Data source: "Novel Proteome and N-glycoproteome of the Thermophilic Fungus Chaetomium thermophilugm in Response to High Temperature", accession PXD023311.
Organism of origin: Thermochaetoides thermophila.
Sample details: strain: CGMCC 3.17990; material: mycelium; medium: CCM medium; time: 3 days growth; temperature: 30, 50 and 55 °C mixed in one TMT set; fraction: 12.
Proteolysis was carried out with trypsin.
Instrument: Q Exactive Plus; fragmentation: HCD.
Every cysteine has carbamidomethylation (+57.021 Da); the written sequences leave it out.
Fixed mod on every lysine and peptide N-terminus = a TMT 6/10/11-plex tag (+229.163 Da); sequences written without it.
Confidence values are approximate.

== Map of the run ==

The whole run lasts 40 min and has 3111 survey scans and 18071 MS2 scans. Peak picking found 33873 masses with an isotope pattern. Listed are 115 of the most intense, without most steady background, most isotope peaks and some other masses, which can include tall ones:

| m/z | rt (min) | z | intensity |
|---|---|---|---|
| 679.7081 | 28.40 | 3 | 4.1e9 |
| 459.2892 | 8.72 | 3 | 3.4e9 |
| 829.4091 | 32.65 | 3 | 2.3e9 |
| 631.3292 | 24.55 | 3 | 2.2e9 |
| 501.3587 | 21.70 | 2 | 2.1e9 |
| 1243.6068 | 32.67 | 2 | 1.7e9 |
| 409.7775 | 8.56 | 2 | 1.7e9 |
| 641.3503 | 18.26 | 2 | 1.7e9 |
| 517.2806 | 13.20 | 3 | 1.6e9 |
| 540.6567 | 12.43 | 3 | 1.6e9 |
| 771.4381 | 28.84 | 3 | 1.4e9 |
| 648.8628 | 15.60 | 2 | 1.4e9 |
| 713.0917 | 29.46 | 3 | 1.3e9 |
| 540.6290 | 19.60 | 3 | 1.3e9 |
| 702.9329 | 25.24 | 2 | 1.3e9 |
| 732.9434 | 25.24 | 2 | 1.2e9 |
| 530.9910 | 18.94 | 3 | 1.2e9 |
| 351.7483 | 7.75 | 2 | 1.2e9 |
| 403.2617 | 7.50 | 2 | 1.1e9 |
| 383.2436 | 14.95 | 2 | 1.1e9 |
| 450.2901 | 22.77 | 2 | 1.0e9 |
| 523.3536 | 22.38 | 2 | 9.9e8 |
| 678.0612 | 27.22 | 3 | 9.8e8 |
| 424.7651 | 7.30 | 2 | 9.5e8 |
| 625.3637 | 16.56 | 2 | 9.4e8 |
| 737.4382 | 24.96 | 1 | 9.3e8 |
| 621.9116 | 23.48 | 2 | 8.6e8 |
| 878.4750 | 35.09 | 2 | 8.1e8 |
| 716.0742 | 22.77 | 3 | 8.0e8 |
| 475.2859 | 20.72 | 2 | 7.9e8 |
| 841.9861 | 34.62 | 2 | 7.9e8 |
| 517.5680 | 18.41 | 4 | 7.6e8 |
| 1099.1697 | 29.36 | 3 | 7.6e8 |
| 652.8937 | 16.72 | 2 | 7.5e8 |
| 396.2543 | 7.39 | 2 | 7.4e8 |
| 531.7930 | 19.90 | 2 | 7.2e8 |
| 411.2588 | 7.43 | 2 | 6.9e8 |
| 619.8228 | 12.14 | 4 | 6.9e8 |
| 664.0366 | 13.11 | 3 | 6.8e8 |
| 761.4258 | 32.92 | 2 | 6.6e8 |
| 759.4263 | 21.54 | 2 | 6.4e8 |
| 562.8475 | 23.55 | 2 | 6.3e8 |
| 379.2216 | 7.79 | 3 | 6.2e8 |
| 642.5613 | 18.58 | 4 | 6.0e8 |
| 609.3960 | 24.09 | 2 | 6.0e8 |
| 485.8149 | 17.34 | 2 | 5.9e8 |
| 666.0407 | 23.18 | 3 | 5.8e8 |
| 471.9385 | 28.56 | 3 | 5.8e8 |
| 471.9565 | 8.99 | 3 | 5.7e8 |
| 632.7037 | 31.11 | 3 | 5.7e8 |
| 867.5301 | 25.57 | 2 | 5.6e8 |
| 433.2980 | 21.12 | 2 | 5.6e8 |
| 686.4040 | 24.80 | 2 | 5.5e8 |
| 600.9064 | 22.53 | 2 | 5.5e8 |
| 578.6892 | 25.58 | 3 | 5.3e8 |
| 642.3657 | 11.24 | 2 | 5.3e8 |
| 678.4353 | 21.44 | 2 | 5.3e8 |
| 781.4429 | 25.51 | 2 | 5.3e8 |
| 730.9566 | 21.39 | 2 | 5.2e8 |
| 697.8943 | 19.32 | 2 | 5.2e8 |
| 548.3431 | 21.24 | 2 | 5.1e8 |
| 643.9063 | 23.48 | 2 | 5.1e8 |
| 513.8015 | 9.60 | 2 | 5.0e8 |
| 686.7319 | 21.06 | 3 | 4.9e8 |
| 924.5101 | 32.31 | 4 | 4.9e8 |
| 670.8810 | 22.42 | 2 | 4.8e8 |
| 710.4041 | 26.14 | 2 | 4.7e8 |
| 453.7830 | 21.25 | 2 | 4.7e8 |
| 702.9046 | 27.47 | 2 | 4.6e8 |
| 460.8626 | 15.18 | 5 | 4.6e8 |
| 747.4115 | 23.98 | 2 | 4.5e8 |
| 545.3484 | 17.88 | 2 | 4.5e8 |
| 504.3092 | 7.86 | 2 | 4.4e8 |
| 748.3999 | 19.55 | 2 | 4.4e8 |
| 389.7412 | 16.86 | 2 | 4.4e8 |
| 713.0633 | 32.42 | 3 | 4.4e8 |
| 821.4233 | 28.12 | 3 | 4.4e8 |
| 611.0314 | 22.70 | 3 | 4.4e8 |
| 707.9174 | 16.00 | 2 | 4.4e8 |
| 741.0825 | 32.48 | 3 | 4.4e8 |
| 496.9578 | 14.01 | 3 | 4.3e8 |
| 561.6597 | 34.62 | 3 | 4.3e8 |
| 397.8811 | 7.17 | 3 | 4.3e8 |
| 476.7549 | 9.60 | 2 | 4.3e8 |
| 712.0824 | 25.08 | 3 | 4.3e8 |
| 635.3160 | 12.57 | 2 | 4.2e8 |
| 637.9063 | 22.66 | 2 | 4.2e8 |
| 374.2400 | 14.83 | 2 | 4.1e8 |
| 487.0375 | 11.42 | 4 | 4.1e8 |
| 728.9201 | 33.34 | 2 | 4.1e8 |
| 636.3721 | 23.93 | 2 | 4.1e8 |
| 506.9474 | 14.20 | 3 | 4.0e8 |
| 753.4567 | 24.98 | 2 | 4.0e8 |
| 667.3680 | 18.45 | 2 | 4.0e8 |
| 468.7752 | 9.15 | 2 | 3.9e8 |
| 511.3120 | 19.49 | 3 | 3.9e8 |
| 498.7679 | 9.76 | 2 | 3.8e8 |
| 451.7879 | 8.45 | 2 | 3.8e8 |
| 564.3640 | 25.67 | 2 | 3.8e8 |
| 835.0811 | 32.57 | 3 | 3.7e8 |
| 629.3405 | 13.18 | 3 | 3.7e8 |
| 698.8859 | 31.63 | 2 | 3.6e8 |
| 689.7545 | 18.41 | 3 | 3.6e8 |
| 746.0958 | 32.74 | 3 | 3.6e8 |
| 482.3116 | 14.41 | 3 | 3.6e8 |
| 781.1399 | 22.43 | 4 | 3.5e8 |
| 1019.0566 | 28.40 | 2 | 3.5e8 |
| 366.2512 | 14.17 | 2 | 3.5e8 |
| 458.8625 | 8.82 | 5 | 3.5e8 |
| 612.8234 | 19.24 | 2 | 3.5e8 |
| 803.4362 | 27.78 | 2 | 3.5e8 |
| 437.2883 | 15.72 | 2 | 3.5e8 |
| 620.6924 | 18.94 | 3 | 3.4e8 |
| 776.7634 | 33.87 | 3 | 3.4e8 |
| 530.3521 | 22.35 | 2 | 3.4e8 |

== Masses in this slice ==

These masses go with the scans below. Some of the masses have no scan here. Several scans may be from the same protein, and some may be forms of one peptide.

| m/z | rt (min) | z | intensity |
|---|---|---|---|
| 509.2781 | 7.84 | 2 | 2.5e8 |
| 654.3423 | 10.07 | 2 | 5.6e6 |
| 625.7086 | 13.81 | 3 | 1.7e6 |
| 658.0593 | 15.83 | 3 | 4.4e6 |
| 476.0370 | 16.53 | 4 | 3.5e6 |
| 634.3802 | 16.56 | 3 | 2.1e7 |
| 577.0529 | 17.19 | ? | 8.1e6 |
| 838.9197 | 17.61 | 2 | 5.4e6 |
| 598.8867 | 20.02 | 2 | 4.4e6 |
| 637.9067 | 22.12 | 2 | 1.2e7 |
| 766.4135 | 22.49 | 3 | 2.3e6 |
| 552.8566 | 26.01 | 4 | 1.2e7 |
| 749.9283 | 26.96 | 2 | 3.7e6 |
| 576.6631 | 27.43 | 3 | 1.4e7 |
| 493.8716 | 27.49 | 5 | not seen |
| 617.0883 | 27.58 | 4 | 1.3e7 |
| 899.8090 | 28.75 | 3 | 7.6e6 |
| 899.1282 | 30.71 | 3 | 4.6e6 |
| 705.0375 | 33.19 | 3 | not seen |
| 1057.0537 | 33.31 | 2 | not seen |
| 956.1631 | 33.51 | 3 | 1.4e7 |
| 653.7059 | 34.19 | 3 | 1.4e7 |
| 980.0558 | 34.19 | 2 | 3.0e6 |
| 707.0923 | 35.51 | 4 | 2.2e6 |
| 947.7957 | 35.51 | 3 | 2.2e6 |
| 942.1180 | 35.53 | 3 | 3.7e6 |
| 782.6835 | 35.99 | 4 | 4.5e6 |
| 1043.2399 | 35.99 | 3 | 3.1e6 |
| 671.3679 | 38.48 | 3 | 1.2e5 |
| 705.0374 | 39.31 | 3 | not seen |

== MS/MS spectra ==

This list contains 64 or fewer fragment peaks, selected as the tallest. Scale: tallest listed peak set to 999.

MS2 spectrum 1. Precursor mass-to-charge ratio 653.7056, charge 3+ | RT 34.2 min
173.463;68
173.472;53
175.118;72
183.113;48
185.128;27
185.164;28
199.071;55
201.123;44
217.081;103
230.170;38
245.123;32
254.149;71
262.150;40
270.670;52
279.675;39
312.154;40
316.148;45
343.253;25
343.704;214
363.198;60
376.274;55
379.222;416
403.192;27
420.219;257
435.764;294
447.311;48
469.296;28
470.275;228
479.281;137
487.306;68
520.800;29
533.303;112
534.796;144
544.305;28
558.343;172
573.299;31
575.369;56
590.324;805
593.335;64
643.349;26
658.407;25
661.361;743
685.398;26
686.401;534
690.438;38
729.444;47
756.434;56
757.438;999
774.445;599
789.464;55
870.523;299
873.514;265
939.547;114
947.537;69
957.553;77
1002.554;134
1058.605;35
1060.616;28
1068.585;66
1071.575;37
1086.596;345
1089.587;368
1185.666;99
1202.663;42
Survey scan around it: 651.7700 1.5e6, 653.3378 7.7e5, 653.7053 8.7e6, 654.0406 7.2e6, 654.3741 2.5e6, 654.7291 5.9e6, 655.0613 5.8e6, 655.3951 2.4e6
Candidate: LGSAQALSEVLAGLGTSR
Confidence: 99%
Source protein: Ribosomal protein L19 (CTHT_0047080, G0S9T3, Chaetomium thermophilum)
Matched peaks:
ion	m/z
y1 +R	175.118
y2 +S	262.150
y3 +T	363.198
y4 +G	420.219
y5 +L	533.303
y6 +G	590.324
y7 +A	661.361
y8 +L	774.445
y9 +V	873.514
y10 +E	1002.554
y11 +S	1089.587
y12 +L	1202.663
b1 +L	343.253
b3 +GS	487.306
b4 +A	558.343
b5 +Q	686.401
b6 +A	757.438
b7 +L	870.523
b8 +S	957.553
b9 +E	1086.596
b10 +V	1185.666
y2-NH3	245.123
y4-NH3	403.192
y6-NH3	573.299
y7-H2O	643.349
y8-H2O	756.434
y11-H2O	1071.575
b3-H2O	469.296
b8-H2O	939.547
b9-H2O	1068.585
a5	658.407
a6	729.444
a9	1058.605
int. LS-H2O	183.113
int. AL	185.128
int. SE-H2O	199.071
int. LS	201.123
int. SE	217.081
int. SEV	316.148
cleaved tag	230.170

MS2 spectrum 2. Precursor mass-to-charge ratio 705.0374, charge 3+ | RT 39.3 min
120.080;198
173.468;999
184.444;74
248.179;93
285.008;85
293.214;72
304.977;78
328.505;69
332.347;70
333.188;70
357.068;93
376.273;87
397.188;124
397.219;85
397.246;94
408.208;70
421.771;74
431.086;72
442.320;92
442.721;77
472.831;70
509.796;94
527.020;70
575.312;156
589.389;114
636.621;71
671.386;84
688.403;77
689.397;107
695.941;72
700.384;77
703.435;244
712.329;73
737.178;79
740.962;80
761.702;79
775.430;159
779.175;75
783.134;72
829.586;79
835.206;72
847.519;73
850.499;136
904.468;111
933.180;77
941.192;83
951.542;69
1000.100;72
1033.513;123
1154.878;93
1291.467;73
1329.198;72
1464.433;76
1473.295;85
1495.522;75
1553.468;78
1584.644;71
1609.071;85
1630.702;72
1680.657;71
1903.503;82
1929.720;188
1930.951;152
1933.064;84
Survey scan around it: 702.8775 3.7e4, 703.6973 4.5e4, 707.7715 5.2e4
Candidate: IVFNFTEEESIELASR
Confidence: 99%
Source protein: 2-isopropylmalate synthase (CTHT_0012270, G0S142, Chaetomium thermophilum)
Matched peaks:
ion	m/z
y3 +ASR	333.188
y5 +EL	575.312
y6 +I	688.403
y7 +S	775.430
y8 +E	904.468
y9 +E	1033.513
b2 +IV	442.320
b3 +F	589.389
b4 +N	703.435
b5 +F	850.499
b6 +T	951.542
imm(F)	120.080

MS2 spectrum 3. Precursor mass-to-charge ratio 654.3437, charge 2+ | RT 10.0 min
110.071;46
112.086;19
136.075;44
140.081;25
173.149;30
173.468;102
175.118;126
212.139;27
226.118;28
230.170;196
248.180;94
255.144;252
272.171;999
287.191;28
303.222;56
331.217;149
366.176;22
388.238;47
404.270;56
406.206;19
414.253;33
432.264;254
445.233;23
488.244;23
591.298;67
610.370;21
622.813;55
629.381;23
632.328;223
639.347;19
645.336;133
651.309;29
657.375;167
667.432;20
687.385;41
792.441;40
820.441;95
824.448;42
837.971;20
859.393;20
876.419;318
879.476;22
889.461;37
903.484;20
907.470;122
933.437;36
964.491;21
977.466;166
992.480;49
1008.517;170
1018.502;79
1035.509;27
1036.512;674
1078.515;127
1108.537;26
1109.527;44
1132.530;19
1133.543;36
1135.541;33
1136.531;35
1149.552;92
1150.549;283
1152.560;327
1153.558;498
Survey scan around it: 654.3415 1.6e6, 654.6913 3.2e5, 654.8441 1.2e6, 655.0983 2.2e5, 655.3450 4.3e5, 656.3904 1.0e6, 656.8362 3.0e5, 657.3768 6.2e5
Candidate: TTPQYSEPR
Confidence: 99%
Source protein: Uncharacterized protein (CTHT_0033450, G0S5S5, Chaetomium thermophilum)
Matched peaks:
ion	m/z
y1 +R	175.118
y2 +P	272.171
y4 +SE	488.244
y5 +Y	651.309
y7 +PQ	876.419
y8 +T	977.466
b1 +T	331.217
b2 +T	432.264
b4 +PQ	657.375
b5 +Y	820.441
b6 +S	907.470
b7 +E	1036.512
y2-NH3	255.144
y7-NH3	859.393
b2-H2O	414.253
b6-H2O	889.461
b7-H2O	1018.502
a1	303.222
a2	404.270
a4	629.381
a5	792.441
a6	879.476
a7	1008.517
prec-H2O(2+)	645.336
int. PQ	226.118
imm(R-NH3)	112.086
imm(Y)	136.075
cleaved tag	230.170

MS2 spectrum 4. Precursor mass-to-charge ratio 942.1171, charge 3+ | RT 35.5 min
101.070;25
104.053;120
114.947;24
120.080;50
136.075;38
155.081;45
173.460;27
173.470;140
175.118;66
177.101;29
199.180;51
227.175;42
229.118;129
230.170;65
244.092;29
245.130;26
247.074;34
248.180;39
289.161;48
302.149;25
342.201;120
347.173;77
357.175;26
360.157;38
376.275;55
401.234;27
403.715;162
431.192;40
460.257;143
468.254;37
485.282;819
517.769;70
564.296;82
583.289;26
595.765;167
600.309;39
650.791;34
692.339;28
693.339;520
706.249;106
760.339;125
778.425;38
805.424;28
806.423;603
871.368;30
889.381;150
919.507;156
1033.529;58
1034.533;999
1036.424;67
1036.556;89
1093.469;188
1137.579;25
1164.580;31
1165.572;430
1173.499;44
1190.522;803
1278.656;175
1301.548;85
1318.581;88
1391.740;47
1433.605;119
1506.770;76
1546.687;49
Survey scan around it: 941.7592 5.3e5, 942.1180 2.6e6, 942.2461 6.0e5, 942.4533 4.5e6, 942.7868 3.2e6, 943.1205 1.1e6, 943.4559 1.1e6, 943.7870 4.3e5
Candidate: GNYEIIDMLLDQPGFECDPVNR
Confidence: 99%
Source protein: Putative ankyrin repeat protein (CTHT_0015010, G0S1V9, Chaetomium thermophilum)
Matched peaks:
ion	m/z
y1 +R	175.118
y2 +N	289.161
y4 +PV	485.282
y5 +D	600.309
y6 +C	760.339
y7 +E	889.381
y9 +GF	1093.469
y10 +P	1190.522
y10(2+)	595.765
y11 +Q	1318.581
y12 +D	1433.605
y13 +L	1546.687
b2 +GN	401.234
b3 +Y	564.296
b4 +E	693.339
b5 +I	806.423
b6 +I	919.507
b7 +D	1034.533
b8 +M	1165.572
b9 +L	1278.656
b10 +L	1391.740
b11 +D	1506.770
y4-NH3	468.254
y7-H2O	871.368
y10-NH3	1173.499
y11-NH3	1301.548
y11-H2O(2+)	650.791
a5	778.425
a8	1137.579
int. PG	155.081
int. II-CO	199.180
int. II	227.175
int. ID	229.118
int. DQ	244.092
int. ML	245.130
int. DM	247.074
int. PGF	302.149
int. IID	342.201
int. LDQ	357.175
int. IDM	360.157
int. PGFE	431.192
int. PGFECD	706.249
imm(Q)	101.070
imm(M)	104.053
imm(F)	120.080
imm(Y)	136.075
cleaved tag	230.170

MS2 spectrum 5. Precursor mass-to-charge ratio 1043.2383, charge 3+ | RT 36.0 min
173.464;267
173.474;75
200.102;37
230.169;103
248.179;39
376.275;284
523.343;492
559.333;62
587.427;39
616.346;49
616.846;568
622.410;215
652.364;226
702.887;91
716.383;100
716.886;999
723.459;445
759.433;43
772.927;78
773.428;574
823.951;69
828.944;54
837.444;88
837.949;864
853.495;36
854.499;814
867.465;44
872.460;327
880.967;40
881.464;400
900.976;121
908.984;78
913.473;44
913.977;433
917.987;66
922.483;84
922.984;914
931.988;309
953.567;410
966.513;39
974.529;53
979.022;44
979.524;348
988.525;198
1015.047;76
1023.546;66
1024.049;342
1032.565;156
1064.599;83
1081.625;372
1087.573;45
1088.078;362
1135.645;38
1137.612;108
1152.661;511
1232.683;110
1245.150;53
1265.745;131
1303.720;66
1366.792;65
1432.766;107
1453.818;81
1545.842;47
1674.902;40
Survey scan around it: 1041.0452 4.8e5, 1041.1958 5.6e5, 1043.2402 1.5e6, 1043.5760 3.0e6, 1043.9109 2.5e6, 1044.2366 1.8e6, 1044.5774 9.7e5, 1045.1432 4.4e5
Candidate: KSGTGVEDAELESTLAQVMTVFK
Confidence: 99%
Source protein: Cullin-1 (CTHT_0039150, G0S3W8, Chaetomium thermophilum)
Matched peaks:
ion	m/z
y1 +K	376.275
y2 +F	523.343
y3 +V	622.410
y4 +T	723.459
y5 +M	854.499
y6 +V	953.567
y7 +Q	1081.625
y8 +A	1152.661
y9 +L	1265.745
y10 +T	1366.792
y11 +S	1453.818
b1 +K	587.427
b7(2+)	559.333
b8 +D	1232.683
b8(2+)	616.846
b9 +A	1303.720
b9(2+)	652.364
b10 +E	1432.766
b10(2+)	716.886
b11 +L	1545.842
b11(2+)	773.428
b12 +E	1674.902
b12(2+)	837.949
b13(2+) +S	881.464
b14(2+) +T	931.988
b15(2+) +L	988.525
b16(2+) +A	1024.049
b17(2+) +Q	1088.078
b18(2+) +V	1137.612
y7-NH3	1064.599
y8-NH3	1135.645
b12-H2O(2+)	828.944
b13-H2O(2+)	872.460
b14-H2O(2+)	922.984
b15-H2O(2+)	979.524
b16-H2O(2+)	1015.047
b20-NH3(2+)	1245.150
int. AQ	200.102
cleaved tag	230.169

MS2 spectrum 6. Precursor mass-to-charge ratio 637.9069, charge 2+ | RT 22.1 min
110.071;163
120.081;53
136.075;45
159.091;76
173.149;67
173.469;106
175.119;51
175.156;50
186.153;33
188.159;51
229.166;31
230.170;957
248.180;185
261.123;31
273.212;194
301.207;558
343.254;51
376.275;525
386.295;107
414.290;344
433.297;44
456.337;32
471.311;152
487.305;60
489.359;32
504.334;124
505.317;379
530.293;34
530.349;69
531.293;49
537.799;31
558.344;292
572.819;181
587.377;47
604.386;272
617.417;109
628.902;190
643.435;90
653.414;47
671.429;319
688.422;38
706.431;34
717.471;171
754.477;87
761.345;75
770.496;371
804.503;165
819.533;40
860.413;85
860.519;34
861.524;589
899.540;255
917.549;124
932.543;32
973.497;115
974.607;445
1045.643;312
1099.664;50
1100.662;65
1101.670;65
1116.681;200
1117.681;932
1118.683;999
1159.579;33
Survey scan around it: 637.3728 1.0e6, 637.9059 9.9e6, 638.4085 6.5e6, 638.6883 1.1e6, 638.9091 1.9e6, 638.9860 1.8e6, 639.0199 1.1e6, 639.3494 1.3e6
Candidate: ALGSLVEK
Confidence: 99%
Source protein: Ribosomal protein L19 (CTHT_0047080, G0S9T3, Chaetomium thermophilum)
Matched peaks:
ion	m/z
y1 +K	376.275
y2 +E	505.317
y3 +V	604.386
y4 +L	717.471
y5 +S	804.503
y6 +G	861.524
y7 +L	974.607
b1 +A	301.207
b2 +L	414.290
b3 +G	471.311
b4 +S	558.344
b5 +L	671.429
b6 +V	770.496
b7 +E	899.540
y2-H2O	487.305
b5-H2O	653.414
a1	273.212
a2	386.295
a4	530.349
a5	643.435
prec-H2O(2+)	628.902
cleaved tag	230.170

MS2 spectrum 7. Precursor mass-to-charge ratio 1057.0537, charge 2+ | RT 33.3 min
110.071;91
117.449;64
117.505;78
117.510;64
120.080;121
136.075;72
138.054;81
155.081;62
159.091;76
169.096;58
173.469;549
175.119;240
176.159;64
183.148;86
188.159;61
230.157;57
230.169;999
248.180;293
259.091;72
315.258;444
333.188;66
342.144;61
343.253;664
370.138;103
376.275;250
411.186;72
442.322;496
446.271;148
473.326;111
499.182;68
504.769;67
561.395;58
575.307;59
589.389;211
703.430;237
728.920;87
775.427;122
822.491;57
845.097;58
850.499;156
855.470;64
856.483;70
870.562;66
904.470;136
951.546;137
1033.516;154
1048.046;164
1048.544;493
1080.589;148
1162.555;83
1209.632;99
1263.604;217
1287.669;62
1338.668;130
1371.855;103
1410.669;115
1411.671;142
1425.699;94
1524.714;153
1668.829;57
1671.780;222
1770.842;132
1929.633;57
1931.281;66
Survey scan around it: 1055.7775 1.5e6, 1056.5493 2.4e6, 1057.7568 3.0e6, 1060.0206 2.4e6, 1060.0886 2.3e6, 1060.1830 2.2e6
Same neutral mass as scan 2, in a different charge state, but 6 min earlier. Recurring here: that scan's b4, b5, b6, y3, y5, y7, y8 and y9.
Candidate: IVFNFTEEESIELASR
Confidence: 99%
Source protein: 2-isopropylmalate synthase (CTHT_0012270, G0S142, Chaetomium thermophilum)
Matched peaks:
ion	m/z
y1 +R	175.119
y3 +AS	333.188
y4 +L	446.271
y5 +E	575.307
y7 +SI	775.427
y8 +E	904.470
y9 +E	1033.516
y10 +E	1162.555
y11 +T	1263.604
y12 +F	1410.669
y13 +N	1524.714
y14 +F	1671.780
y15 +V	1770.842
b1 +I	343.253
b2 +V	442.322
b3 +F	589.389
b4 +N	703.430
b5 +F	850.499
b6 +T	951.546
b7 +E	1080.589
b8 +E	1209.632
b9 +E	1338.668
b10 +S	1425.699
a1	315.258
a3	561.395
prec-H2O(2+)	1048.046
prec-NH3(2+)	1048.544
int. EE	259.091
imm(F)	120.080
cleaved tag	230.169
y12 iso1	1411.671

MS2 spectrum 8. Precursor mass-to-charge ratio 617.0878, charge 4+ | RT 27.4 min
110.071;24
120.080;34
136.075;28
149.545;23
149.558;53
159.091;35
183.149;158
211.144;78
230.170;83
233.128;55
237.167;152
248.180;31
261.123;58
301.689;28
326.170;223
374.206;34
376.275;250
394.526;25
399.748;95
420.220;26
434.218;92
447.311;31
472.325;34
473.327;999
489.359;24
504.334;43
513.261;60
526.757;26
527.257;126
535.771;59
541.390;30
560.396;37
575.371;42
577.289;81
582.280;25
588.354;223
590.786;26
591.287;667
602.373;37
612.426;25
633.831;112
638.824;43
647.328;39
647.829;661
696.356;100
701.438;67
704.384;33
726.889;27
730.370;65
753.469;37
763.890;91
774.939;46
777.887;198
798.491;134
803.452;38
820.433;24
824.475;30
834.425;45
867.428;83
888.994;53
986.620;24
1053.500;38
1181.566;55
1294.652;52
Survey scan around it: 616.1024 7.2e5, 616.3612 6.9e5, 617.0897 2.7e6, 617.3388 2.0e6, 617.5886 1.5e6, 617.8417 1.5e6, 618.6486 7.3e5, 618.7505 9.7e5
Candidate: AYHEHWQIPYLPLDPK
Confidence: 99%
Source protein: 2-isopropylmalate synthase (CTHT_0012270, G0S142, Chaetomium thermophilum)
Matched peaks:
ion	m/z
y1 +K	376.275
y2 +P	473.327
y2(2+)	237.167
y3 +D	588.354
y4 +L	701.438
y5 +P	798.491
y5(2+)	399.748
b4	730.370
b5 +H	867.428
b5(2+)	434.218
b6 +W	1053.500
b6(2+)	527.257
b7 +Q	1181.566
b7(2+)	591.287
b7(3+)	394.526
b8 +I	1294.652
b8(2+)	647.829
b9(2+) +P	696.356
b10(2+) +Y	777.887
b11(2+) +L	834.425
b7-H2O(2+)	582.280
b8-H2O(2+)	638.824
int. IP-CO	183.149
int. IP	211.144
int. PY-CO	233.128
int. PY	261.123
int. PLD	326.170
int. IPY	374.206
imm(H)	110.071
imm(Y)	136.075
imm(W)	159.091
cleaved tag	230.170
Probable second peptide in the scan: IVVAFAGVPHEQAVELAQK (4+, m/z 616.86): y2 504.334, b3 541.390, y3 575.371, b4 612.426, b8 986.620

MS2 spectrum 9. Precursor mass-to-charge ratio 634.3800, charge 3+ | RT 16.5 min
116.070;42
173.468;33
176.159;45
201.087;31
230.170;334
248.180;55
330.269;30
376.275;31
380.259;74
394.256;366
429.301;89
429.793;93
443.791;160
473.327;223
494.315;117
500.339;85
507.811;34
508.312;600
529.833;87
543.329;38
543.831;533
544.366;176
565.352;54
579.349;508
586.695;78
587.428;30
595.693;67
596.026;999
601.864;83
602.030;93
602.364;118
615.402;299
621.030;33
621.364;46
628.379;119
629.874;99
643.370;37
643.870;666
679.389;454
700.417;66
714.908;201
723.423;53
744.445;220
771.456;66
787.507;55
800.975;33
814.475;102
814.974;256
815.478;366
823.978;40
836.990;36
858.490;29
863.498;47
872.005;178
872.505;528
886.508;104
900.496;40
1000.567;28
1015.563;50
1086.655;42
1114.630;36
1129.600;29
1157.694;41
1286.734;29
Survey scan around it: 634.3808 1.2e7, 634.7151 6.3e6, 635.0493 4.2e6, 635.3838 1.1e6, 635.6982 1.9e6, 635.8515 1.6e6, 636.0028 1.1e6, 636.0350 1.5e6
Candidate: KAEVEAAEAAKP
Confidence: 99%
Source protein: beta-glucosidase (CTHT_0070390, G0SHK8, Chaetomium thermophilum)
Matched peaks:
ion	m/z
y1 +P	116.070
y2 +K	473.327
y3 +A	544.366
y4 +A	615.402
y5 +E	744.445
y6 +A	815.478
y8 +EA	1015.563
y9 +V	1114.630
b1 +K	587.428
b3 +AE	787.507
b3(2+)	394.256
b4(2+) +V	443.791
b5(2+) +E	508.312
b6 +A	1086.655
b6(2+)	543.831
b7 +A	1157.694
b7(2+)	579.349
b8 +E	1286.734
b8(2+)	643.870
b9(2+) +A	679.389
b10(2+) +A	714.908
prec-H2O(3+)	628.379
int. AE	201.087
int. AK	429.301
int. AAK	500.339
cleaved tag	230.170

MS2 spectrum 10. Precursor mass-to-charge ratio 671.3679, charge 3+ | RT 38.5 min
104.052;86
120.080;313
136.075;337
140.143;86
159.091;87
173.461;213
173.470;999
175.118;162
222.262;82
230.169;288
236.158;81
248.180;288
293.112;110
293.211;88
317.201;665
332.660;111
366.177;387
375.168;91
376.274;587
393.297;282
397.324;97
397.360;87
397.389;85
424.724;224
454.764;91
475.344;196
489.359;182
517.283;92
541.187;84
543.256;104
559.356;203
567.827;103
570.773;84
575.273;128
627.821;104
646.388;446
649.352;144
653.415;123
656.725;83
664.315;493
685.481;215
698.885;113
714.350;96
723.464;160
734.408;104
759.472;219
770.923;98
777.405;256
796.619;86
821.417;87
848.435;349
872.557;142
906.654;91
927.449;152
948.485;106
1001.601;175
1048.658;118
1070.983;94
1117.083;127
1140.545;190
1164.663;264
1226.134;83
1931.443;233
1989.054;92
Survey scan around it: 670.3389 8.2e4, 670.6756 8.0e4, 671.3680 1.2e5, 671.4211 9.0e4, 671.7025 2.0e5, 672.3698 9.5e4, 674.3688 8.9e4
Candidate: ESAM(+15.99)IAYELLSTILGR
Confidence: 98%
Source protein: Ribosomal protein L19 (CTHT_0047080, G0S9T3, Chaetomium thermophilum)
Matched peaks:
ion	m/z
y1 +R	175.118
y5	559.356
y6 +S	646.388
y7 +L	759.472
y8 +L	872.557
y9 +E	1001.601
y10 +Y	1164.663
b3 +ESA	517.283
b4 +M(+15.99)	664.315
b5 +I	777.405
b6 +A	848.435
b8 +YE	1140.545
imm(M)	104.052
imm(Y)	136.075
cleaved tag	230.169

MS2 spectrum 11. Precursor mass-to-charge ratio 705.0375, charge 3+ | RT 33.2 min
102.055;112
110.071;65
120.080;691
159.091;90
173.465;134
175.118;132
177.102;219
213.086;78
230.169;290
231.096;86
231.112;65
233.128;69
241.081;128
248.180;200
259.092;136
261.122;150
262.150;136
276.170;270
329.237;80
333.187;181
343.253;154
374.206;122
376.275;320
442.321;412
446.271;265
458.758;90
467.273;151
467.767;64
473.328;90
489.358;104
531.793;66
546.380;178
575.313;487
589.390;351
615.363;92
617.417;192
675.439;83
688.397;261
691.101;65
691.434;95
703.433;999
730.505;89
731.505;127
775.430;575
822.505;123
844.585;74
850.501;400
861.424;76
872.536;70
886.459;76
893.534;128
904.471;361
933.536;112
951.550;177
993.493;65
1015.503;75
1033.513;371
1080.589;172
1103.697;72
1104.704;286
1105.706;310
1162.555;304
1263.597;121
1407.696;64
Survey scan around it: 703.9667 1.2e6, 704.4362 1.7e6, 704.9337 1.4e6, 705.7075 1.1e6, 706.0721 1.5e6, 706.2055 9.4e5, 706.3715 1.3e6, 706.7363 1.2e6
Same precursor as scan 2, but 6 min earlier. Recurring here: that scan's b5, b6, y3, y5, y6, y7, y8 and y9.
Candidate: IVFNFTEEESIELASR
Confidence: 99%
Source protein: 2-isopropylmalate synthase (CTHT_0012270, G0S142, Chaetomium thermophilum)
Matched peaks:
ion	m/z
y1 +R	175.118
y2 +S	262.150
y3 +A	333.187
y4 +L	446.271
y5 +E	575.313
y6 +I	688.397
y7 +S	775.430
y8 +E	904.471
y9 +E	1033.513
y10 +E	1162.555
y11 +T	1263.597
b1 +I	343.253
b2 +V	442.321
b3 +F	589.390
b4 +N	703.433
b5 +F	850.501
b6 +T	951.550
b7 +E	1080.589
y8-H2O	886.459
y9-H2O	1015.503
b6-H2O	933.536
b10-H2O	1407.696
a4	675.439
a5	822.505
int. TE-H2O	213.086
int. TE	231.096
int. EE-H2O	241.081
int. EE	259.092
imm(E)	102.055
imm(F)	120.080
cleaved tag	230.169

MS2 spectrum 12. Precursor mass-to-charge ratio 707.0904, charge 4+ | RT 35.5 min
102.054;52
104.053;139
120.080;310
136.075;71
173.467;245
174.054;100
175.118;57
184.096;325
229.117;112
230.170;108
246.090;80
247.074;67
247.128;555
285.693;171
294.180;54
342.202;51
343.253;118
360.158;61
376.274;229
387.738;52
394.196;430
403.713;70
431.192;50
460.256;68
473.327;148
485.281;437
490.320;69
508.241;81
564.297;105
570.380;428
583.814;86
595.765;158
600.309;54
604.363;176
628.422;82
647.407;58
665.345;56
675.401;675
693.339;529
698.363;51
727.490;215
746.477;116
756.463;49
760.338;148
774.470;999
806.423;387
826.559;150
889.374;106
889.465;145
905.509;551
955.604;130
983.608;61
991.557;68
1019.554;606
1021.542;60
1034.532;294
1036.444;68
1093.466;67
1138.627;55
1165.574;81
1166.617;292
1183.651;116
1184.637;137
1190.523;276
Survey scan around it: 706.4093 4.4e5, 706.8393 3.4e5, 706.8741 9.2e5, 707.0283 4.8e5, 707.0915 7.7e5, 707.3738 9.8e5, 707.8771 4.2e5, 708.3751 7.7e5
Candidate: GNYEIIDMLLDQPGFECDPVNR at M+1
Confidence: 98%
Source protein: Putative ankyrin repeat protein (CTHT_0015010, G0S1V9, Chaetomium thermophilum)
Matched peaks:
ion	m/z
y1 +R	175.118
y4 +PVN	485.281
y5 +D	600.309
y6 +C	760.338
y7 +E	889.374
y8 +F	1036.444
y9 +G	1093.466
y10 +P	1190.523
y10(2+)	595.765
b3 +GNY	564.297
b4 +E	693.339
b5 +I	806.423
b7 +ID	1034.532
b8 +M	1165.574
a4	665.345
int. IID	342.202
int. IDM	360.158
int. PGFE	431.192
imm(E)	102.054
imm(M)	104.053
imm(F)	120.080
imm(Y)	136.075
cleaved tag	230.170

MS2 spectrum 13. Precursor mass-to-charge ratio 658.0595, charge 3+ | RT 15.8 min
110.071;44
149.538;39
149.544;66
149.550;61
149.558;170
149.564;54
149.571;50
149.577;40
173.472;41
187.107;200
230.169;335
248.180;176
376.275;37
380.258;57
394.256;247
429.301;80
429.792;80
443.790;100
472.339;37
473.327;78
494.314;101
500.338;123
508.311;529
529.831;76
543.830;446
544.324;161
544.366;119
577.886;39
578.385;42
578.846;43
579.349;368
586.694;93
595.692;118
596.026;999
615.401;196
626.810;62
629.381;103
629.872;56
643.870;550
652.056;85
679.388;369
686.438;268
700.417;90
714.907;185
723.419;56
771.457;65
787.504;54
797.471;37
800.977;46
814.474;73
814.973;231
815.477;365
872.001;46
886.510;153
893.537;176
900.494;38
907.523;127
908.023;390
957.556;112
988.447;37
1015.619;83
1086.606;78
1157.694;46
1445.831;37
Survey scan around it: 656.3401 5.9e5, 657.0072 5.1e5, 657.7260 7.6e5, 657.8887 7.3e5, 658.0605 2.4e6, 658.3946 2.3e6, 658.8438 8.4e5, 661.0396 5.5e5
Relative to scan 9, this peptide measures about 71.04 Da heavier. Shared peaks include scan 9's b4(2+), b5(2+), b6(2+), b7, b7(2+), b8(2+), b9(2+) and b10(2+). Shifted by that mass: scan 9's y1 to 187.107 (y2 here), y2 to 544.366 (y3 here), y3 to 615.401 (y4 here), y4 to 686.438 (y5 here), y5 to 815.477 (y6 here).
Candidate: KAEVEAAEAAKPA
Confidence: 99%
Source protein: beta-glucosidase (CTHT_0070390, G0SHK8, Chaetomium thermophilum)
Matched peaks:
ion	m/z
y2 +PA	187.107
y3 +K	544.366
y4 +A	615.401
y5 +A	686.438
y6 +E	815.477
y7 +A	886.510
y8 +A	957.556
y9 +E	1086.606
b3 +KAE	787.504
b3(2+)	394.256
b4(2+) +V	443.790
b5 +E	1015.619
b5(2+)	508.311
b6(2+) +A	543.830
b7 +A	1157.694
b7(2+)	579.349
b8(2+) +E	643.870
b9(2+) +A	679.388
b10(2+) +A	714.907
b11(2+) +K	893.537
y6-H2O	797.471
prec-H2O(3+)	652.056
int. AK	429.301
int. AAK	500.338
int. EAAK	629.381
cleaved tag	230.169

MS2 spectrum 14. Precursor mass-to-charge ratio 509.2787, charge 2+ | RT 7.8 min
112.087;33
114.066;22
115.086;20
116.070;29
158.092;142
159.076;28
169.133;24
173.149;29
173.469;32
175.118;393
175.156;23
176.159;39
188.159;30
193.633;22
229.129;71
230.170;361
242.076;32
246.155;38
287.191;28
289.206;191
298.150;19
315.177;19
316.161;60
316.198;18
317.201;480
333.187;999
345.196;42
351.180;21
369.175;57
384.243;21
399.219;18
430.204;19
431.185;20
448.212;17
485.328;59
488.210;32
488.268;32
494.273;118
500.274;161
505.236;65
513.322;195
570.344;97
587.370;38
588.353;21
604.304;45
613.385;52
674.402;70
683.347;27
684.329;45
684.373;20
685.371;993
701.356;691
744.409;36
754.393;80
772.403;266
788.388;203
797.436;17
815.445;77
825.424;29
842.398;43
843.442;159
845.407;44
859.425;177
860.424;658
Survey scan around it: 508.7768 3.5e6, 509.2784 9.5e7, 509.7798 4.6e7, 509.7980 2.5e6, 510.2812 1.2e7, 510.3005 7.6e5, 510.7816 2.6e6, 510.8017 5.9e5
Candidate: SPVGDSAR
Confidence: 99%
Source protein: beta-glucosidase (CTHT_0070390, G0SHK8, Chaetomium thermophilum)
Matched peaks:
ion	m/z
y1 +R	175.118
y2 +A	246.155
y3 +S	333.187
y4 +D	448.212
y5 +G	505.236
y6 +V	604.304
y7 +P	701.356
y7(2+)	351.180
b1 +S	317.201
b3 +PV	513.322
b4 +G	570.344
b5 +D	685.371
b6 +S	772.403
b7 +A	843.442
y1-NH3	158.092
y2-NH3	229.129
y3-H2O	315.177
y3-NH3	316.161
y4-H2O	430.204
y4-NH3	431.185
y5-NH3	488.210
y7-H2O	683.347
y7-NH3	684.329
b6-H2O	754.393
b7-H2O	825.424
a1	289.206
a3	485.328
a6	744.409
a7	815.445
prec-H2O(2+)	500.274
int. SA	159.076
int. PVGD	369.175
imm(R-NH3)	112.087
cleaved tag	230.170

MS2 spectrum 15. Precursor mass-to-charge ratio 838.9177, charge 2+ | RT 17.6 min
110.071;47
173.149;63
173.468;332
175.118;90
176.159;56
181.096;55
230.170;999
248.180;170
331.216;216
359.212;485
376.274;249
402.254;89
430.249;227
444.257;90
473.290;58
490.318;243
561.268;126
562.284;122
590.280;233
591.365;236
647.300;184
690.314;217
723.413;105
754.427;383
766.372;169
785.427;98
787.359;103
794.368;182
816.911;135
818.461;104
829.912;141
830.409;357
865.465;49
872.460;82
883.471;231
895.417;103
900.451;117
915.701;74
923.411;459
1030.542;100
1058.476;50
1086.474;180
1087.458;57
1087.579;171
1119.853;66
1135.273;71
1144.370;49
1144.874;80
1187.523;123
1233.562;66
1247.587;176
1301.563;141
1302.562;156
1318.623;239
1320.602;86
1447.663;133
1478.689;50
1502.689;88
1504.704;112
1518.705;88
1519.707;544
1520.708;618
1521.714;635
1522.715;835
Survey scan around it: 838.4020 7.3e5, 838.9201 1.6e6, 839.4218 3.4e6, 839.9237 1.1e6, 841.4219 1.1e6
Candidate: EACGFEYTNK
Confidence: 99%
Source protein: Cullin-1 (CTHT_0039150, G0S3W8, Chaetomium thermophilum)
Matched peaks:
ion	m/z
y1 +K	376.274
y2 +N	490.318
y3 +T	591.365
y4 +Y	754.427
y5 +E	883.471
y6 +F	1030.542
y8 +CG	1247.587
y9 +A	1318.623
b1 +E	359.212
b2 +A	430.249
b3 +C	590.280
b4 +G	647.300
b5 +F	794.368
b6 +E	923.411
b7 +Y	1086.474
b8 +T	1187.523
b9 +N	1301.563
y2-NH3	473.290
y5-H2O	865.465
a1	331.216
a2	402.254
a3	562.284
a5	766.372
a6	895.417
a7	1058.476
prec-H2O(2+)	829.912
prec-NH3(2+)	830.409
cleaved tag	230.170
b9 iso1	1302.562

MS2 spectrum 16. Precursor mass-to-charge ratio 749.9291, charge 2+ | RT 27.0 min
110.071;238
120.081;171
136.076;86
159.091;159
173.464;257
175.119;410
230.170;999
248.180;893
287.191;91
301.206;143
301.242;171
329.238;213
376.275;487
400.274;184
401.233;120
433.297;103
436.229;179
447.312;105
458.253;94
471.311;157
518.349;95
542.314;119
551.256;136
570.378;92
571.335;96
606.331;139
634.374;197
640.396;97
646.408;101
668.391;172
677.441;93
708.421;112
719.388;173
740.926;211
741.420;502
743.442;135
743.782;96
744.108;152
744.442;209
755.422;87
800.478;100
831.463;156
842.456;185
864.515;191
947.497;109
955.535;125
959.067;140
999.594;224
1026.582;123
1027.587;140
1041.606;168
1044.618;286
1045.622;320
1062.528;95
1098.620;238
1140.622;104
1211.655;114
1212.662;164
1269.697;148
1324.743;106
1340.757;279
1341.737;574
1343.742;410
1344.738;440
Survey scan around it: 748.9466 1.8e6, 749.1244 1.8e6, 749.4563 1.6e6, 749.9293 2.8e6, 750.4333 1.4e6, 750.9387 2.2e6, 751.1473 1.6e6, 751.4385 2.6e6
Candidate: GNGPISSLANALR
Confidence: 99%
Source protein: 2-isopropylmalate synthase (CTHT_0012270, G0S142, Chaetomium thermophilum)
Matched peaks:
ion	m/z
y1 +R	175.119
y7	744.442
y8 +S	831.463
y10 +PI	1041.606
y11 +G	1098.620
y12 +N	1212.662
b1 +G	287.191
b2 +N	401.233
b3 +G	458.253
b5 +PI	668.391
b6 +S	755.422
b7 +S	842.456
b8 +L	955.535
b9 +A	1026.582
b10 +N	1140.622
b11 +A	1211.655
b12 +L	1324.743
a5	640.396
prec-H2O(2+)	740.926
prec-NH3(2+)	741.420
cleaved tag	230.170
b9 iso1	1027.587
Probable second peptide in the scan: VAFGDIDDFNR (2+, m/z 749.38): b2 400.274, y3 436.229, y4 551.256, b5 719.388, b7 947.497, b8 1062.528

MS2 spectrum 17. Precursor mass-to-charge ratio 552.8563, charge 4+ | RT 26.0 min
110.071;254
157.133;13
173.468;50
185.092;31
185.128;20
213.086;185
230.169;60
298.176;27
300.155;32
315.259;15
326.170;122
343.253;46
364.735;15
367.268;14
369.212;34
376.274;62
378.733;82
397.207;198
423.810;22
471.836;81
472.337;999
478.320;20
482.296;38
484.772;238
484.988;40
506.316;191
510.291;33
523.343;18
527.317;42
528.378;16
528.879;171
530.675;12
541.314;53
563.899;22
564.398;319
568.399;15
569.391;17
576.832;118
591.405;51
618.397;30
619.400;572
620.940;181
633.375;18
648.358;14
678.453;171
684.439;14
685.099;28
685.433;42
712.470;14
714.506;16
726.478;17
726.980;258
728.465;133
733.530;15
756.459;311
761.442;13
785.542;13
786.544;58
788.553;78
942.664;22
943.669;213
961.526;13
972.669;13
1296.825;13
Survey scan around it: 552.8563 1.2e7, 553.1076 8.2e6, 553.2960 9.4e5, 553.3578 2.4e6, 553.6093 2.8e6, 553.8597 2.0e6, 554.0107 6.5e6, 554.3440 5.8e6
Candidate: LYLHPDIAIPLKK
Confidence: 99%
Source protein: Cullin-1 (CTHT_0039150, G0S3W8, Chaetomium thermophilum)
Matched peaks:
ion	m/z
y1 +K	376.274
y2 +K	733.530
y2(2+)	367.268
y3(2+) +L	423.810
y4 +P	943.669
y4(2+)	472.337
y5(2+) +I	528.879
y6(2+) +A	564.398
y7(2+) +I	620.940
y8(2+) +D	678.453
y9(2+) +P	726.980
y9(3+)	484.988
y10(3+) +H	530.675
b1 +L	343.253
b2 +Y	506.316
b3 +L	619.400
b4 +H	756.459
b4(2+)	378.733
b6(2+) +PD	484.772
b7(2+) +I	541.314
b8(2+) +A	576.832
b9(2+) +I	633.375
a1	315.259
a2	478.320
a3	591.405
a4	728.465
int. IA-CO	157.133
int. PD-CO	185.092
int. IA	185.128
int. PD	213.086
int. DIA	300.155
int. PDI	326.170
int. PDIA	397.207
int. PDIAI	510.291
int. PLK	568.399
imm(H)	110.071
cleaved tag	230.169

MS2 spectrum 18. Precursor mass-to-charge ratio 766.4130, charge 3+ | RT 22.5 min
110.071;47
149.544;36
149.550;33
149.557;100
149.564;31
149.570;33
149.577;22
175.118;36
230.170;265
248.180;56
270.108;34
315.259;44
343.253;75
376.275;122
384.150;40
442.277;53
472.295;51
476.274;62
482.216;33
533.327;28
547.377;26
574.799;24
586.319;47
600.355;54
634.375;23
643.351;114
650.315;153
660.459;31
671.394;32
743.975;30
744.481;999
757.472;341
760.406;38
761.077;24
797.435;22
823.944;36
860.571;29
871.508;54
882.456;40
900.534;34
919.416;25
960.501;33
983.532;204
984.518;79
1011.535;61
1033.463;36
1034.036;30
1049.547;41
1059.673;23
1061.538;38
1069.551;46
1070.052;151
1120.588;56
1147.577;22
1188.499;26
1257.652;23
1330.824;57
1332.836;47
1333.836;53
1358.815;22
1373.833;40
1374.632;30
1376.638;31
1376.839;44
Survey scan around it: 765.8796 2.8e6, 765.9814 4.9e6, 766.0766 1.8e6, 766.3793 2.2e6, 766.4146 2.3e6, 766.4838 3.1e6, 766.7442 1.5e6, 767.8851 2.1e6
Candidate: FGVTYVDYKDNCK at M+1
Confidence: 85%
Source protein: beta-glucosidase (CTHT_0070390, G0SHK8, Chaetomium thermophilum)
Matched peaks:
ion	m/z
y1 +K	376.275
y6(2+)	643.351
y10(2+)	882.456
y12(2+) +GV	960.501
b3 +FGV	533.327
b4 +T	634.375
b5 +Y	797.435
b7 +VD	1011.535
b10(2+) +YKD	823.944
a7	983.532
prec-NH3(3+)	760.406
cleaved tag	230.170

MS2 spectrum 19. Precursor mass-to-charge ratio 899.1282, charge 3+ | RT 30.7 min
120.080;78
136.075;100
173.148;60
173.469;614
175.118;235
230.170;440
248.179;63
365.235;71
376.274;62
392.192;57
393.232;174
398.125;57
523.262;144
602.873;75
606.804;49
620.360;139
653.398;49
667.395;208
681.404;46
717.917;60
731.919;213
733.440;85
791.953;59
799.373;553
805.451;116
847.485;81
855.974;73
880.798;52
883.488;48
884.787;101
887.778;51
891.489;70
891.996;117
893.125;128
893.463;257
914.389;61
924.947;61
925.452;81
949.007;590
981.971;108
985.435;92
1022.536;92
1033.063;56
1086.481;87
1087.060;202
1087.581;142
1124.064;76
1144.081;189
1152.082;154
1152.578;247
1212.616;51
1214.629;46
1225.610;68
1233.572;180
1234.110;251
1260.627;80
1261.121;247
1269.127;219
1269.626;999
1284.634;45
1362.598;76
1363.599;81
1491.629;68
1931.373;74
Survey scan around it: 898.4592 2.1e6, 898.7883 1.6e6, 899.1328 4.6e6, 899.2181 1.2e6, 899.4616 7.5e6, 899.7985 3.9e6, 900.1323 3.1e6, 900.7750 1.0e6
Candidate: YGGLLNKEEFTADFENYAR
Confidence: 99%
Source protein: beta-glucosidase (CTHT_0070390, G0SHK8, Chaetomium thermophilum)
Matched peaks:
ion	m/z
y1 +R	175.118
y4 +NYA	523.262
y6 +FE	799.373
y7 +D	914.389
y8 +A	985.435
y9 +T	1086.481
y11 +EF	1362.598
y12 +E	1491.629
y13(2+) +K	924.947
y14(2+) +N	981.971
y18(2+)	1152.082
b1 +Y	393.232
b4 +GGL	620.360
b5 +L	733.440
b6 +N	847.485
b7(2+) +K	602.873
b8(2+) +E	667.395
b9(2+) +E	731.919
b10(2+) +F	805.451
b11(2+) +T	855.974
b12(2+) +A	891.489
b13(2+) +D	949.007
b14(2+) +F	1022.536
b15(2+) +E	1087.060
b16(2+) +N	1144.081
b17(2+) +Y	1225.610
b18(2+) +A	1261.121
y3-NH3	392.192
a1	365.235
prec-H2O(3+)	893.125
prec-NH3(3+)	893.463
imm(F)	120.080
imm(Y)	136.075
cleaved tag	230.170
b12(2+) iso1	891.996
y13(2+) iso1	925.452
y18(2+) iso1	1152.578
y11 iso1	1363.599

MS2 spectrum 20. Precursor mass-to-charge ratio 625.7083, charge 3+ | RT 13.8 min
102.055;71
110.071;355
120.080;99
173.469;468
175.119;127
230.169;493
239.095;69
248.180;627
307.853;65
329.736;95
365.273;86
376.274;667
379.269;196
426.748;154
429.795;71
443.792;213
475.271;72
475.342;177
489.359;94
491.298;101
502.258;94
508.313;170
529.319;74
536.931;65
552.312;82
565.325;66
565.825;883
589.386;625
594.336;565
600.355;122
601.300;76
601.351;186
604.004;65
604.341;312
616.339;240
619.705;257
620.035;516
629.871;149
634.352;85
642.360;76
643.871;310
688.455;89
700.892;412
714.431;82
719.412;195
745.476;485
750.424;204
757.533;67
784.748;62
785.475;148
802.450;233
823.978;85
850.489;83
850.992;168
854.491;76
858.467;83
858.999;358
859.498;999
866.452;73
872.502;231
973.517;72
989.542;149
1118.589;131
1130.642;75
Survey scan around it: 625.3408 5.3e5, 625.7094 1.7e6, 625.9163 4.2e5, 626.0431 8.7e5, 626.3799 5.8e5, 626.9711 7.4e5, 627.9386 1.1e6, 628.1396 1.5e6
Candidate: KAVEEDGVNVK
Confidence: 99%
Source protein: beta-glucosidase (CTHT_0070390, G0SHK8, Chaetomium thermophilum)
Matched peaks:
ion	m/z
y1 +K	376.274
y2 +V	475.342
y3 +N	589.386
y4 +V	688.455
y5 +G	745.476
y7 +ED	989.542
y8 +E	1118.589
b2(2+) +KA	329.736
b3 +V	757.533
b3(2+)	379.269
b4(2+) +E	443.792
b5(2+) +E	508.313
b6 +D	1130.642
b6(2+)	565.825
b7(2+) +G	594.336
b8(2+) +V	643.871
b9(2+) +N	700.892
b10(2+) +V	750.424
prec-H2O(3+)	619.705
prec-NH3(3+)	620.035
imm(E)	102.055
cleaved tag	230.169

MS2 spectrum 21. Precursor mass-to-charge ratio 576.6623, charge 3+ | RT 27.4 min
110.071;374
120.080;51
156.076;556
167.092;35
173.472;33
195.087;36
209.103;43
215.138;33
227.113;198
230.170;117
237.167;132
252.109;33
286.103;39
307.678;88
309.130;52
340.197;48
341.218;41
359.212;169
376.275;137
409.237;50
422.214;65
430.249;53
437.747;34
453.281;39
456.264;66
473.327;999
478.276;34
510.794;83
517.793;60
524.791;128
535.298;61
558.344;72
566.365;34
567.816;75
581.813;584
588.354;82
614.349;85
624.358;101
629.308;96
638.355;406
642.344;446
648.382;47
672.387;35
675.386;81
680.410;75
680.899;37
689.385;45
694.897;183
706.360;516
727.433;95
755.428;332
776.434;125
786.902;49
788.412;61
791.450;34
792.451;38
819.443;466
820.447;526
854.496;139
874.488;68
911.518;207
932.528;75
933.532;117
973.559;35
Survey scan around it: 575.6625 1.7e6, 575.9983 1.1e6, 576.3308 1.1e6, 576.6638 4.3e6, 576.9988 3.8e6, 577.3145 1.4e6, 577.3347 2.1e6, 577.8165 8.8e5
Candidate: EPWIVGHNILIAH
Confidence: 99%
Source protein: beta-glucosidase (CTHT_0070390, G0SHK8, Chaetomium thermophilum)
Matched peaks:
ion	m/z
y1 +H	156.076
y2 +A	227.113
y3 +I	340.197
y4 +L	453.281
y5 +I	566.365
y6 +N	680.410
y7(2+) +H	409.237
y8 +G	874.488
y8(2+)	437.747
y9 +V	973.559
b1 +E	359.212
b2 +P	456.264
b3 +W	642.344
b4 +I	755.428
b5 +V	854.496
b6 +G	911.518
b7(2+) +H	524.791
b8(2+) +N	581.813
b9(2+) +I	638.355
b10(2+) +L	694.897
y2-H2O	209.103
a3	614.349
a4	727.433
int. GH-CO	167.092
int. GH	195.087
int. HN	252.109
int. GHN	309.130
int. NIL	341.218
int. GHNI	422.214
int. HNIL	478.276
imm(H)	110.071
cleaved tag	230.170

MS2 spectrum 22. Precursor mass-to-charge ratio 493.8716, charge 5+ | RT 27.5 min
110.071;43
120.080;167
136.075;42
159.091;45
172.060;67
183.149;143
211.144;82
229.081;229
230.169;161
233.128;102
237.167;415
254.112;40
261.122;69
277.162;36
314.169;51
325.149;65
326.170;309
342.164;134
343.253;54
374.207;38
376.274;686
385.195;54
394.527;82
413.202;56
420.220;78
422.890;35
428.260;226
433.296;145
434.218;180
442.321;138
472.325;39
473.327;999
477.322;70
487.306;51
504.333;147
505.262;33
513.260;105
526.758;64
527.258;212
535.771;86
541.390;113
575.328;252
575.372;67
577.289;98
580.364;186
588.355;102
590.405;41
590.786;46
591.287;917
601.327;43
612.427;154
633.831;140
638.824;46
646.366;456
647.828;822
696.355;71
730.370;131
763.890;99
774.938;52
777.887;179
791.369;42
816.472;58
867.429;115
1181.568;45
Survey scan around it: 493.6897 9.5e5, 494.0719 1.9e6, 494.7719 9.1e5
The same neutral mass as scan 8, at another charge and at about the same time. The peaks in common include that scan's b7(3+), b8(2+), b9(2+), b10(2+), y1, y2, y2(2+) and y3.
Candidate: AYHEHWQIPYLPLDPK
Confidence: 99%
Source protein: 2-isopropylmalate synthase (CTHT_0012270, G0S142, Chaetomium thermophilum)
Matched peaks:
ion	m/z
y1 +K	376.274
y2 +P	473.327
y2(2+)	237.167
y3 +D	588.355
b3 +AYH	601.327
b4 +E	730.370
b5 +H	867.429
b5(2+)	434.218
b6(2+) +W	527.258
b7 +Q	1181.568
b7(2+)	591.287
b7(3+)	394.527
b8(2+) +I	647.828
b9(2+) +P	696.355
b10(2+) +Y	777.887
b8-H2O(2+)	638.824
int. IP-CO	183.149
int. IP	211.144
int. PY-CO	233.128
int. PY	261.122
int. PLD	326.170
int. IPY	374.207
imm(H)	110.071
imm(Y)	136.075
imm(W)	159.091
cleaved tag	230.169

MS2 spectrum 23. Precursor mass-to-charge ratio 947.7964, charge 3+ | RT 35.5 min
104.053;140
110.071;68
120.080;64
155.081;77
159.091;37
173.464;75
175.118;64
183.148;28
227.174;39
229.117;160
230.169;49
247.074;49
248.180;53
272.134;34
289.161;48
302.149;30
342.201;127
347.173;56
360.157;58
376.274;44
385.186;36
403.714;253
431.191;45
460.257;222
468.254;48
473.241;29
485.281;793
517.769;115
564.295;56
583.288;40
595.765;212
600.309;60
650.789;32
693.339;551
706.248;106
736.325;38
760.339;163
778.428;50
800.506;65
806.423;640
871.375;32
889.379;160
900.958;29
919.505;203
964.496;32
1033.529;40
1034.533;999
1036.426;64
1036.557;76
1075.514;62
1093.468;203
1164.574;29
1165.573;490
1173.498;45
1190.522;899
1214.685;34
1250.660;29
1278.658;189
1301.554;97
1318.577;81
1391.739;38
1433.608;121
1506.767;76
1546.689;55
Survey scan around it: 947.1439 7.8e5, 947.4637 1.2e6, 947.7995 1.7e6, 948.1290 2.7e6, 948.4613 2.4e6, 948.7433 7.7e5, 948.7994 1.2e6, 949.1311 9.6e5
Candidate: GNYEIIDM(+15.99)LLDQPGFECDPVNR at M+1
Confidence: 90%
Source protein: Putative ankyrin repeat protein (CTHT_0015010, G0S1V9, Chaetomium thermophilum)
Matched peaks:
ion	m/z
y1 +R	175.118
y2 +N	289.161
y4 +PV	485.281
y5 +D	600.309
y6 +C	760.339
y7 +E	889.379
y9 +GF	1093.468
y10 +P	1190.522
y10(2+)	595.765
y11 +Q	1318.577
y12 +D	1433.608
y13 +L	1546.689
b3 +GNY	564.295
b4 +E	693.339
b5 +I	806.423
b6 +I	919.505
b7 +D	1034.533
y2-NH3	272.134
y4-NH3	468.254
y5-NH3	583.288
y7-H2O	871.375
y10-NH3	1173.498
y11-NH3	1301.554
y11-H2O(2+)	650.789
a5	778.428
int. PG	155.081
int. II	227.174
int. ID	229.117
int. PGF	302.149
int. IID	342.201
int. PGFE	431.191
int. PGFECD	706.248
imm(M)	104.053
imm(F)	120.080
cleaved tag	230.169

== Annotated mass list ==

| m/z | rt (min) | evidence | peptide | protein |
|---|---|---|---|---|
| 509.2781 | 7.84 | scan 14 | SPVGDSAR | beta-glucosidase (G0SHK8) |
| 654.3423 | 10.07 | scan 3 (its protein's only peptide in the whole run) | TTPQYSEPR | Uncharacterized protein (G0S5S5) (rests on one peptide) |
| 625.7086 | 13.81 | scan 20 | KAVEEDGVNVK | beta-glucosidase (G0SHK8) |
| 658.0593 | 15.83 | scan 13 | KAEVEAAEAAKPA | beta-glucosidase (G0SHK8) |
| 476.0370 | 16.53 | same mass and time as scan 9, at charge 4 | KAEVEAAEAAKP | beta-glucosidase (G0SHK8) |
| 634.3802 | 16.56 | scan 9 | KAEVEAAEAAKP | beta-glucosidase (G0SHK8) |
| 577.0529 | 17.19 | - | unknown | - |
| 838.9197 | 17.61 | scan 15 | EACGFEYTNK | Cullin-1 (G0S3W8) |
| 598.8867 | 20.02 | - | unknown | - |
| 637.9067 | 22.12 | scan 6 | ALGSLVEK | Ribosomal protein L19 (G0S9T3) |
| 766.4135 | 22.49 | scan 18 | FGVTYVDYKDNCK at M+1 | beta-glucosidase (G0SHK8) |
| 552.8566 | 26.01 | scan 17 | LYLHPDIAIPLKK | Cullin-1 (G0S3W8) |
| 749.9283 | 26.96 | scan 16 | GNGPISSLANALR | 2-isopropylmalate synthase (G0S142) |
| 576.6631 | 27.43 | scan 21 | EPWIVGHNILIAH | beta-glucosidase (G0SHK8) |
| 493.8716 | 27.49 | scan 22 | AYHEHWQIPYLPLDPK | 2-isopropylmalate synthase (G0S142) |
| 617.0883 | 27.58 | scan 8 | AYHEHWQIPYLPLDPK | 2-isopropylmalate synthase (G0S142) |
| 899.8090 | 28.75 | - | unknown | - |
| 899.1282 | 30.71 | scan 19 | YGGLLNKEEFTADFENYAR | beta-glucosidase (G0SHK8) |
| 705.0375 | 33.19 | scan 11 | IVFNFTEEESIELASR | 2-isopropylmalate synthase (G0S142) |
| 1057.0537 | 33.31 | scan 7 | IVFNFTEEESIELASR | 2-isopropylmalate synthase (G0S142) |
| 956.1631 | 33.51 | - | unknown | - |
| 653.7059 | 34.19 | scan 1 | LGSAQALSEVLAGLGTSR | Ribosomal protein L19 (G0S9T3) |
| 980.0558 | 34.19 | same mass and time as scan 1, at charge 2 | LGSAQALSEVLAGLGTSR | Ribosomal protein L19 (G0S9T3) |
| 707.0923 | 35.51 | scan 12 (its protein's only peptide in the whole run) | GNYEIIDMLLDQPGFECDPVNR at M+1 | Putative ankyrin repeat protein (G0S1V9) (rests on one peptide) |
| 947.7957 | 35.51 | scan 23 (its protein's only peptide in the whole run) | GNYEIIDM(+15.99)LLDQPGFECDPVNR at M+1 | Putative ankyrin repeat protein (G0S1V9) (rests on one peptide) |
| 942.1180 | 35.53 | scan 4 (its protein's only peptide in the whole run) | GNYEIIDMLLDQPGFECDPVNR | Putative ankyrin repeat protein (G0S1V9) (rests on one peptide) |
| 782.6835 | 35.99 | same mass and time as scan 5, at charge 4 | KSGTGVEDAELESTLAQVMTVFK | Cullin-1 (G0S3W8) |
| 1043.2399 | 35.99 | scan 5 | KSGTGVEDAELESTLAQVMTVFK | Cullin-1 (G0S3W8) |
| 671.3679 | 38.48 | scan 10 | ESAM(+15.99)IAYELLSTILGR | Ribosomal protein L19 (G0S9T3) |
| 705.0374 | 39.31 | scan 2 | IVFNFTEEESIELASR | 2-isopropylmalate synthase (G0S142) |

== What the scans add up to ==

- Scans 1, 6 and 10: 3 peptides of Ribosomal protein L19 (CTHT_0047080, G0S9T3, Chaetomium thermophilum). These scans cover residues 1418-1433, 1661-1668 and 1695-1712 of its 2898 residues.
- Scans 2, 7, 8, 11, 16 and 22: 3 peptides of 2-isopropylmalate synthase (CTHT_0012270, G0S142, Chaetomium thermophilum). These scans cover residues 141-156, 361-376 and 503-515 of its 614 residues.
- Scans 5, 15 and 17: 3 peptides of Cullin-1 (CTHT_0039150, G0S3W8, Chaetomium thermophilum). These scans cover residues 270-282, 424-446 and 486-495 of its 765 residues.
- Scans 9, 13, 14, 18, 19, 20 and 21: 7 peptides of beta-glucosidase (CTHT_0070390, G0SHK8, Chaetomium thermophilum). These scans cover residues 131-149, 191-211, 412-422, 443-455 and 475-487 of its 500 residues.